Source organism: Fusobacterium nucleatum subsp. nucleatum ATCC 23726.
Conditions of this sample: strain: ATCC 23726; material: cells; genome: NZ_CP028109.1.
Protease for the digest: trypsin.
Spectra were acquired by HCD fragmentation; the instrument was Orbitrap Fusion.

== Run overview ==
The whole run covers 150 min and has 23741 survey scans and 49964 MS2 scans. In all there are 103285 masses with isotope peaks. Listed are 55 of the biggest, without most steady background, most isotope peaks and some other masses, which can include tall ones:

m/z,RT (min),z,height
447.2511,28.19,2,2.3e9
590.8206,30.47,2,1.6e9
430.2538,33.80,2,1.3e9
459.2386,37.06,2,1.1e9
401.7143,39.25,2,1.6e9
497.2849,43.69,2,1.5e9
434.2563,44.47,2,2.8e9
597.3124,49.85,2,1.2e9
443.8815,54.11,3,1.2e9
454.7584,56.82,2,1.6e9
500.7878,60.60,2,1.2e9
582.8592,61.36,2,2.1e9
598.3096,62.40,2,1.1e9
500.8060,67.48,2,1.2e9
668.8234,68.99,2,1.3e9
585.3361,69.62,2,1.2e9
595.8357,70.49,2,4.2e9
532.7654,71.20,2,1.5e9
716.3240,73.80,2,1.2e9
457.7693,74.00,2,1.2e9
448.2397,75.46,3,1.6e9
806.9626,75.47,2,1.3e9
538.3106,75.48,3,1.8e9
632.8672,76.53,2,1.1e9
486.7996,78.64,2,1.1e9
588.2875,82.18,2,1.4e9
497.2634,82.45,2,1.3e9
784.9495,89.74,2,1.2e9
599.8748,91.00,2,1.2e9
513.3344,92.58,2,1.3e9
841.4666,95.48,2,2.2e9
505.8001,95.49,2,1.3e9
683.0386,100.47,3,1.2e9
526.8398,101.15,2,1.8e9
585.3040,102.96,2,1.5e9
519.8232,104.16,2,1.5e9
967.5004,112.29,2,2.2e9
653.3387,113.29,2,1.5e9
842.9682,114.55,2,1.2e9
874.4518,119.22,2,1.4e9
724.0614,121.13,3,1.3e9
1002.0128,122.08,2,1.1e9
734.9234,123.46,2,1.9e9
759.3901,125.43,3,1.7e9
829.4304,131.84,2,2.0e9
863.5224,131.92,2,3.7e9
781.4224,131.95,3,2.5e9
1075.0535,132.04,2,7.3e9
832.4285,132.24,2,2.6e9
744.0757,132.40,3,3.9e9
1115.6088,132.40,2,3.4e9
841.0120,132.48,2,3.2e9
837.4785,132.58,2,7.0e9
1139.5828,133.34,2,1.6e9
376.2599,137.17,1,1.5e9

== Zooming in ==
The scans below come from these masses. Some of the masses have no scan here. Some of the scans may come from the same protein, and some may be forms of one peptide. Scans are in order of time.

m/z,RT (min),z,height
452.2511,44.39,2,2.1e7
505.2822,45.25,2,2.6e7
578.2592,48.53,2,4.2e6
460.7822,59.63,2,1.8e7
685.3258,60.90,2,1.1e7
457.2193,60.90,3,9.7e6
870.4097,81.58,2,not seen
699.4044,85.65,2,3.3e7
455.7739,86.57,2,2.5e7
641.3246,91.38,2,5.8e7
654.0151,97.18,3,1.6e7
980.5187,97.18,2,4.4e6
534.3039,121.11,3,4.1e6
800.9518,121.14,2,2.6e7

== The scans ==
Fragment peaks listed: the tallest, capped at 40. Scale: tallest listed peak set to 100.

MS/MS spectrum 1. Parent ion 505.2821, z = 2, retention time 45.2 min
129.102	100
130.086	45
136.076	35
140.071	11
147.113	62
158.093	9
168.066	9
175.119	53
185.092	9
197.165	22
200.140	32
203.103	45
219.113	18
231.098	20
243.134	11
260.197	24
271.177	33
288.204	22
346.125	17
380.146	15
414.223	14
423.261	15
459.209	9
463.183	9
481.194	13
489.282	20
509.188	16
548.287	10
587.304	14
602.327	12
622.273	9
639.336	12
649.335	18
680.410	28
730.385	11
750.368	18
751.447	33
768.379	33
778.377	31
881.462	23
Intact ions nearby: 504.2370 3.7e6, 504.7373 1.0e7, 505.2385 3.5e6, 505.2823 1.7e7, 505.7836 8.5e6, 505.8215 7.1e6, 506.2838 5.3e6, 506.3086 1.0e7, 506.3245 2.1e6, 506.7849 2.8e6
Proposed sequence: KIETDYIK
Estimated probability: 99%
From: UDP-2,4-diacetamido-2,4, 6-trideoxy-beta-L-altropyranose hydrolase (HMPREF0397_1944, D5RFF9)
Peaks accounted for:
147.11 → y1
260.20 → y2
423.26 → y3
639.34 → y5
768.38 → y6
881.46 → y7
587.30 → b5
750.37 → b6
129.10 → y1-H2O
130.09 → y1-NH3
346.13 → int(ETD)
380.15 → int(TDY)
459.21 → int(IETD)
509.19 → int(ETDY)
136.08 → imm(Y)

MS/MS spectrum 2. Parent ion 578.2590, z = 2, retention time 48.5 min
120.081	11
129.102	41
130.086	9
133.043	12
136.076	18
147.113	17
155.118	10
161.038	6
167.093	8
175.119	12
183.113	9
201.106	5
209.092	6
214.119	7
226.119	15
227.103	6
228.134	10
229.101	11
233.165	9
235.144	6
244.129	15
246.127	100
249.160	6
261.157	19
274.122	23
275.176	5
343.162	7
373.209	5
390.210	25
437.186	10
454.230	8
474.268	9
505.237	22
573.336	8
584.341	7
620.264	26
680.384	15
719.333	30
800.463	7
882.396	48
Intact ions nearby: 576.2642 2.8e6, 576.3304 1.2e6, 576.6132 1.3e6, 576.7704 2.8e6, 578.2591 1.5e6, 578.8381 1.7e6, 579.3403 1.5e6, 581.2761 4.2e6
Proposed sequence: C(+57.02)LYVDDTNR
Estimated probability: 99%
From: UDP-2,4-diacetamido-2,4, 6-trideoxy-beta-L-altropyranose hydrolase (HMPREF0397_1944, D5RFF9)
Peaks accounted for:
175.12 → y1
390.21 → y3
505.24 → y4
620.26 → y5
719.33 → y6
882.40 → y7
274.12 → b2
437.19 → b3
133.04 → a1
246.13 → a2
136.08 → imm(Y)
Probable second peptide in the scan: KDINIVNVNK/2 at m/z 578.84, with y1 147.11, b2 244.13, y2 261.16, y4 474.27, y5 573.34, b5 584.34, y7 800.46

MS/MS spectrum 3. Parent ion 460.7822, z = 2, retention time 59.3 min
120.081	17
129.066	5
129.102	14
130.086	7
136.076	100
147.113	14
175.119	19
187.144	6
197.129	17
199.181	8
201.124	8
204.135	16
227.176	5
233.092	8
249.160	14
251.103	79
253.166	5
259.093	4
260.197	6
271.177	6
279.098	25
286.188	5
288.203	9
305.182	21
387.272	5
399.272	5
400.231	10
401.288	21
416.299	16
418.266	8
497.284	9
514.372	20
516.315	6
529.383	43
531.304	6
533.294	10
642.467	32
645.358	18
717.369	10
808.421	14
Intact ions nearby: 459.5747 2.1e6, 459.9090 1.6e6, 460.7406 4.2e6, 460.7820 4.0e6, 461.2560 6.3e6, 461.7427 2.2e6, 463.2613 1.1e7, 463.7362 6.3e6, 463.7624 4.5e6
Proposed sequence: DYIILRK
Estimated probability: 98%
From: UDP-2,4-diacetamido-2,4, 6-trideoxy-beta-L-altropyranose hydrolase (HMPREF0397_1944, D5RFF9)
Peaks accounted for:
147.11 → y1
416.30 → y3
529.38 → y4
642.47 → y5
279.10 → b2
129.10 → y1-H2O
130.09 → y1-NH3
286.19 → y2-NH3
399.27 → y3-NH3
251.10 → a2
199.18 → int(II-CO)
227.18 → int(II)
136.08 → imm(Y)

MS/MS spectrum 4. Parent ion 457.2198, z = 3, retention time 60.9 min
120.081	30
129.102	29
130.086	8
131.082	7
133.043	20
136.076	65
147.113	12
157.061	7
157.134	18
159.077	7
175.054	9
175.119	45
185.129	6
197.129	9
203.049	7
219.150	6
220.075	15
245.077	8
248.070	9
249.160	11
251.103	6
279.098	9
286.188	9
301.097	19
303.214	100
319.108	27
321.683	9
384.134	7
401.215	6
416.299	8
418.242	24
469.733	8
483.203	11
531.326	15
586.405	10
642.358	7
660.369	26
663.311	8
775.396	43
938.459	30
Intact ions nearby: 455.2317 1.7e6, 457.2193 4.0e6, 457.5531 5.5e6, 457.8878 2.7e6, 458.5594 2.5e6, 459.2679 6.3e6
Proposed sequence: C(+57.02)SALYDEIDKR
Estimated probability: 99%
From: UDP-2,4-diacetamido-2,4, 6-trideoxy-beta-L-altropyranose hydrolase (HMPREF0397_1944, D5RFF9)
Peaks accounted for:
175.12 → y1
303.21 → y2
418.24 → y3
531.33 → y4
660.37 → y5
775.40 → y6
938.46 → y7
469.73 → y7++
248.07 → b2
319.11 → b3
286.19 → y2-NH3
401.22 → y3-NH3
642.36 → y5-H2O
321.68 → y5-H2O++
301.10 → b3-H2O
133.04 → a1
220.08 → a2
131.08 → int(SA-CO)
157.13 → int(AL-CO)
159.08 → int(SA)
185.13 → int(AL)
245.08 → int(DE)
251.10 → int(YD-CO)
279.10 → int(YD)
136.08 → imm(Y)

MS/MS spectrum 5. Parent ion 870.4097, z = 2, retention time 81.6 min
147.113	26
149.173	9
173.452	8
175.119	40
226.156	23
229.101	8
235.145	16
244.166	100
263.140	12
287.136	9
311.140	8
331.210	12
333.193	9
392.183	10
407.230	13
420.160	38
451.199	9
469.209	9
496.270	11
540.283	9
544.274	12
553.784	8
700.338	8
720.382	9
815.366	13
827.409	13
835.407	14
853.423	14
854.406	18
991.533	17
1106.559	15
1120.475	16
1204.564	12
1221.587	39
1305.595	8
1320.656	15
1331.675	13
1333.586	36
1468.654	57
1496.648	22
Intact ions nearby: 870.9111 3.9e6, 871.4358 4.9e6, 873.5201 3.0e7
Proposed sequence: C(+39.99)LYVDDTNRVNYPK
Estimated probability: 70%
Alternative assignments: something else (30%)
From: UDP-2,4-diacetamido-2,4, 6-trideoxy-beta-L-altropyranose hydrolase (HMPREF0397_1944, D5RFF9), if the peptide is right
Peaks accounted for:
147.11 → y1
244.17 → y2
407.23 → y3
991.53 → y8
496.27 → y8++
1106.56 → y9
553.78 → y9++
1221.59 → y10
1320.66 → y11
420.16 → b3
1120.48 → b9
1333.59 → b11
1496.65 → b12
226.16 → y2-H2O
1204.56 → y10-NH3
229.10 → a2
1305.60 → a11
1468.65 → a12
235.15 → int(YV-CO)
263.14 → int(YV)

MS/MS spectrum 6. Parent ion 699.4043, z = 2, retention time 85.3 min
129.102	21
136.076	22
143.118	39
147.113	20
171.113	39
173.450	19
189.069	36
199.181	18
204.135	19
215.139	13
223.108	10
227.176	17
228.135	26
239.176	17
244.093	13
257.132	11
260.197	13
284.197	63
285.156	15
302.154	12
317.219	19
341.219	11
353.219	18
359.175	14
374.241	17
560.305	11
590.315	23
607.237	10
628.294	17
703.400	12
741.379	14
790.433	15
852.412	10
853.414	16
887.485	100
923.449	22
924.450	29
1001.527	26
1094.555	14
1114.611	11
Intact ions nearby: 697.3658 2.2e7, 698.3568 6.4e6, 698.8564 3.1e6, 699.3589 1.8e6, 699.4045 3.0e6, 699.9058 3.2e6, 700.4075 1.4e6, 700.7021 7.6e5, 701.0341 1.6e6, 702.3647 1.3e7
Proposed sequence: GIILNPSLSENIK
Estimated probability: 99%
From: UDP-2,4-diacetamido-2,4, 6-trideoxy-beta-L-altropyranose hydrolase (HMPREF0397_1944, D5RFF9)
Peaks accounted for:
147.11 → y1
260.20 → y2
374.24 → y3
590.32 → y5
703.40 → y6
790.43 → y7
887.49 → y8
1001.53 → y9
1114.61 → y10
171.11 → b2
284.20 → b3
129.10 → y1-H2O
143.12 → a2
199.18 → int(II-CO)
227.18 → int(II)
228.14 → int(LN)
244.09 → int(EN)
341.22 → int(ILN)
628.29 → int(PSLSEN)

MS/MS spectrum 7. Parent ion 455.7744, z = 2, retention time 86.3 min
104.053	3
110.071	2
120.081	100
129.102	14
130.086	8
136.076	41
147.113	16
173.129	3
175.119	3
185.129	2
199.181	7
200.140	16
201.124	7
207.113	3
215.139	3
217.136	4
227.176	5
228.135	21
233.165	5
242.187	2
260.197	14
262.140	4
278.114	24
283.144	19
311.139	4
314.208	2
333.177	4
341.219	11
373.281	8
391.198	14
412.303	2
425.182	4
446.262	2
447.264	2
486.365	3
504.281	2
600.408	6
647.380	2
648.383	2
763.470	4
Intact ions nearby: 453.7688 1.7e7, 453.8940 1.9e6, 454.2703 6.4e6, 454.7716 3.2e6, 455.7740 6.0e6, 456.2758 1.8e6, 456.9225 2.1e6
Proposed sequence: FYNIILK
Estimated probability: 99%
From: UDP-2,4-diacetamido-2,4, 6-trideoxy-beta-L-altropyranose hydrolase (HMPREF0397_1944, D5RFF9)
Peaks accounted for:
147.11 → y1
260.20 → y2
373.28 → y3
486.37 → y4
600.41 → y5
763.47 → y6
311.14 → b2
425.18 → b3
129.10 → y1-H2O
130.09 → y1-NH3
242.19 → y2-H2O
283.14 → a2
447.26 → precursor-NH3++
199.18 → int(II-CO)
200.14 → int(NI-CO)
227.18 → int(II)
228.14 → int(NI)
278.11 → int(YN)
341.22 → int(NII)
391.20 → int(YNI)
504.28 → int(YNII)
120.08 → imm(F)
136.08 → imm(Y)

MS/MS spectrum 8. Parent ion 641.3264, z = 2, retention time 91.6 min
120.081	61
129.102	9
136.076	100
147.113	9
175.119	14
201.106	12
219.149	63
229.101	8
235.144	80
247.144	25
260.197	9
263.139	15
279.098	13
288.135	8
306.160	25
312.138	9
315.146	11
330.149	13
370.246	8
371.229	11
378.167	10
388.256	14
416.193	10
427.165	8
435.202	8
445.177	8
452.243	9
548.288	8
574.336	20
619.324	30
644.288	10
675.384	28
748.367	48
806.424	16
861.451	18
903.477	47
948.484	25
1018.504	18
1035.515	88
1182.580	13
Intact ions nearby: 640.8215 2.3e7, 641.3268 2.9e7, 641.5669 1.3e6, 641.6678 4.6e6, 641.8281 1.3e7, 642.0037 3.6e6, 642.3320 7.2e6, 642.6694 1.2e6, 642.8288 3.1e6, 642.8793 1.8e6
Proposed sequence: VFSSIEALEMR
Estimated probability: 90%
From: UDP-2,4-diacetamido-2,4, 6-trideoxy-beta-L-altropyranose hydrolase (HMPREF0397_1944, D5RFF9)
Peaks accounted for:
175.12 → y1
306.16 → y2
435.20 → y3
548.29 → y4
619.32 → y5
748.37 → y6
861.45 → y7
948.48 → y8
1035.52 → y9
1182.58 → y10
247.14 → b2
219.15 → a2
120.08 → imm(F)
Probable second peptide in the scan: VYDPMTWQLK/2 at m/z 640.82, with y1 147.11, y2 260.20, b2 263.14, b3 378.17, y3 388.26, y4 574.34, y5 675.38, y6 806.42, y7 903.48, y8 1018.50

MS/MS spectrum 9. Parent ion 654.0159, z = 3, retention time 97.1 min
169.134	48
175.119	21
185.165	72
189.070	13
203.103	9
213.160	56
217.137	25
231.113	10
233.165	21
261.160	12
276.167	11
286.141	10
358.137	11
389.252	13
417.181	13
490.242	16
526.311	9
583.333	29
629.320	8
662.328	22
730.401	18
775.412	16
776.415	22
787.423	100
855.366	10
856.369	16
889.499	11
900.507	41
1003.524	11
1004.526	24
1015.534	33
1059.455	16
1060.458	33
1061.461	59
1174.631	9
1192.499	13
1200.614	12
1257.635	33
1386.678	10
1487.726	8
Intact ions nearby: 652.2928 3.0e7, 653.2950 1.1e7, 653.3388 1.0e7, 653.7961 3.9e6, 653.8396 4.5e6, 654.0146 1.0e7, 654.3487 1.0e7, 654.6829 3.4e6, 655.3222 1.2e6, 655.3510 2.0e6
Proposed sequence: VIIFTEGGQDIGFGHLTR
Estimated probability: 99%
From: UDP-2,4-diacetamido-2,4, 6-trideoxy-beta-L-altropyranose hydrolase (HMPREF0397_1944, D5RFF9)
Peaks accounted for:
175.12 → y1
276.17 → y2
389.25 → y3
526.31 → y4
583.33 → y5
730.40 → y6
787.42 → y7
900.51 → y8
1015.53 → y9
1200.61 → y11
1257.64 → y12
629.32 → y12++
1386.68 → y13
1487.73 → y14
213.16 → b2
185.17 → a2
233.17 → int(IF-CO)
261.16 → int(IF)
286.14 → int(DIG)
358.14 → int(GGQD)
Probable second peptide in the scan: MGIDLLSFSGHK/2 at m/z 652.84, with b2 189.07, b4 417.18, y6 662.33, y7 775.41, y9 1003.52

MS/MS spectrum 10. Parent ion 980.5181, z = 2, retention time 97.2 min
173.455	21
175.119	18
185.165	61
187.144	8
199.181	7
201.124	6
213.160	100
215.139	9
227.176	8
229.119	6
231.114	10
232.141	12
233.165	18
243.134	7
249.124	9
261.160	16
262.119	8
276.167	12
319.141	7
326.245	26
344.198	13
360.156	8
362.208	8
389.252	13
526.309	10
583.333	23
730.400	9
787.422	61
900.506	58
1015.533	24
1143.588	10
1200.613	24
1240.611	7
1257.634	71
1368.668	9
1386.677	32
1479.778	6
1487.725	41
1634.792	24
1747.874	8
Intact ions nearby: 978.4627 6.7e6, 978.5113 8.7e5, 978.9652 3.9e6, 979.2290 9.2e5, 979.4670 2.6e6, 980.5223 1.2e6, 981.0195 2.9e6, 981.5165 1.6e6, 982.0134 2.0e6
The same neutral mass as scan 9, in a different charge state and at about the same time. Recurring here: scan 9's y6, y7, y8, y9, y11, y12, y13 and y14.
Proposed sequence: VIIFTEGGQDIGFGHLTR
Estimated probability: 99%
From: UDP-2,4-diacetamido-2,4, 6-trideoxy-beta-L-altropyranose hydrolase (HMPREF0397_1944, D5RFF9)
Peaks accounted for:
175.12 → y1
276.17 → y2
389.25 → y3
526.31 → y4
583.33 → y5
730.40 → y6
787.42 → y7
900.51 → y8
1015.53 → y9
1143.59 → y10
1200.61 → y11
1257.63 → y12
1386.68 → y13
1487.73 → y14
1634.79 → y15
1747.87 → y16
213.16 → b2
326.25 → b3
1240.61 → y12-NH3
1368.67 → y13-H2O
185.17 → a2
187.14 → int(LT-CO)
199.18 → int(II-CO)
201.12 → int(DI-CO)
215.14 → int(LT)
227.18 → int(II)
229.12 → int(DI)
231.11 → int(FT-H2O)
233.17 → int(IF-CO)
249.12 → int(FT)
261.16 → int(IF)
262.12 → int(GFG)
344.20 → int(IFT-H2O)
362.21 → int(IFT)

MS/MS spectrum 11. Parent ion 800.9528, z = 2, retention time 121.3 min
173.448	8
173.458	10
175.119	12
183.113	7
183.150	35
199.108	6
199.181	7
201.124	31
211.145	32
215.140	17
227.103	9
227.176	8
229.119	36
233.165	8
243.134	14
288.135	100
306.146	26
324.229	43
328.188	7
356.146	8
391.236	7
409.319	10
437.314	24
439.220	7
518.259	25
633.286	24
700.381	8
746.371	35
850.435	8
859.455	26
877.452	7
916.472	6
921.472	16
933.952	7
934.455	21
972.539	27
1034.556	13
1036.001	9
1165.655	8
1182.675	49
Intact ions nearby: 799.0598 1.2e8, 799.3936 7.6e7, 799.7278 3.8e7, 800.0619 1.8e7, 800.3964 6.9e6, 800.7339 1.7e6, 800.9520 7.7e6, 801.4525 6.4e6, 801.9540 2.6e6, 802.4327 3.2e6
Proposed sequence: ASFLPILIIDNQEK
Estimated probability: 99%
From: UDP-2,4-diacetamido-2,4, 6-trideoxy-beta-L-altropyranose hydrolase (HMPREF0397_1944, D5RFF9)
Peaks accounted for:
518.26 → y4
633.29 → y5
746.37 → y6
859.46 → y7
972.54 → y8
1182.68 → y10
306.15 → b3
1165.66 → y10-NH3
288.14 → b3-H2O
183.15 → int(LP-CO)
199.18 → int(IL-CO)
201.12 → int(ID-CO)
211.15 → int(LP)
227.18 → int(IL)
229.12 → int(ID)
324.23 → int(LPI)
437.31 → int(LPIL)

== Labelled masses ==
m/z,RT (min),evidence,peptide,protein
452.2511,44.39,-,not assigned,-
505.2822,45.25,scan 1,KIETDYIK,"UDP-2,4-diacetamido-2,4, 6-trideoxy-beta-L-altropyranose hydrolase (D5RFF9)"
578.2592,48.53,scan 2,C(+57.02)LYVDDTNR,"UDP-2,4-diacetamido-2,4, 6-trideoxy-beta-L-altropyranose hydrolase (D5RFF9)"
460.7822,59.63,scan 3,DYIILRK,"UDP-2,4-diacetamido-2,4, 6-trideoxy-beta-L-altropyranose hydrolase (D5RFF9)"
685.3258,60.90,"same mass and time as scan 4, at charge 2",C(+57.02)SALYDEIDKR,"UDP-2,4-diacetamido-2,4, 6-trideoxy-beta-L-altropyranose hydrolase (D5RFF9)"
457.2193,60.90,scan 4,C(+57.02)SALYDEIDKR,"UDP-2,4-diacetamido-2,4, 6-trideoxy-beta-L-altropyranose hydrolase (D5RFF9)"
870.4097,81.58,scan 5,C(+39.99)LYVDDTNRVNYPK (uncertain),"UDP-2,4-diacetamido-2,4, 6-trideoxy-beta-L-altropyranose hydrolase (D5RFF9), if the peptide is right"
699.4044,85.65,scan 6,GIILNPSLSENIK,"UDP-2,4-diacetamido-2,4, 6-trideoxy-beta-L-altropyranose hydrolase (D5RFF9)"
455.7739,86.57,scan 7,FYNIILK,"UDP-2,4-diacetamido-2,4, 6-trideoxy-beta-L-altropyranose hydrolase (D5RFF9)"
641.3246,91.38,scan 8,VFSSIEALEMR,"UDP-2,4-diacetamido-2,4, 6-trideoxy-beta-L-altropyranose hydrolase (D5RFF9)"
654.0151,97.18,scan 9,VIIFTEGGQDIGFGHLTR,"UDP-2,4-diacetamido-2,4, 6-trideoxy-beta-L-altropyranose hydrolase (D5RFF9)"
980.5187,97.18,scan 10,VIIFTEGGQDIGFGHLTR,"UDP-2,4-diacetamido-2,4, 6-trideoxy-beta-L-altropyranose hydrolase (D5RFF9)"
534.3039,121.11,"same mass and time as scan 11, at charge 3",ASFLPILIIDNQEK,"UDP-2,4-diacetamido-2,4, 6-trideoxy-beta-L-altropyranose hydrolase (D5RFF9)"
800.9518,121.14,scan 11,ASFLPILIIDNQEK,"UDP-2,4-diacetamido-2,4, 6-trideoxy-beta-L-altropyranose hydrolase (D5RFF9)"

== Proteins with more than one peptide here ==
- Scans 1, 2, 3, 4, 6, 7, 8, 9, 10 and 11: 9 peptides of UDP-2,4-diacetamido-2,4, 6-trideoxy-beta-L-altropyranose hydrolase (HMPREF0397_1944, D5RFF9). These scans cover residues 6-34, 99-107, 113-125, 137-143, 201-219, 244-257 and 281-287 of its 315 residues. Scan 5 may belong here too.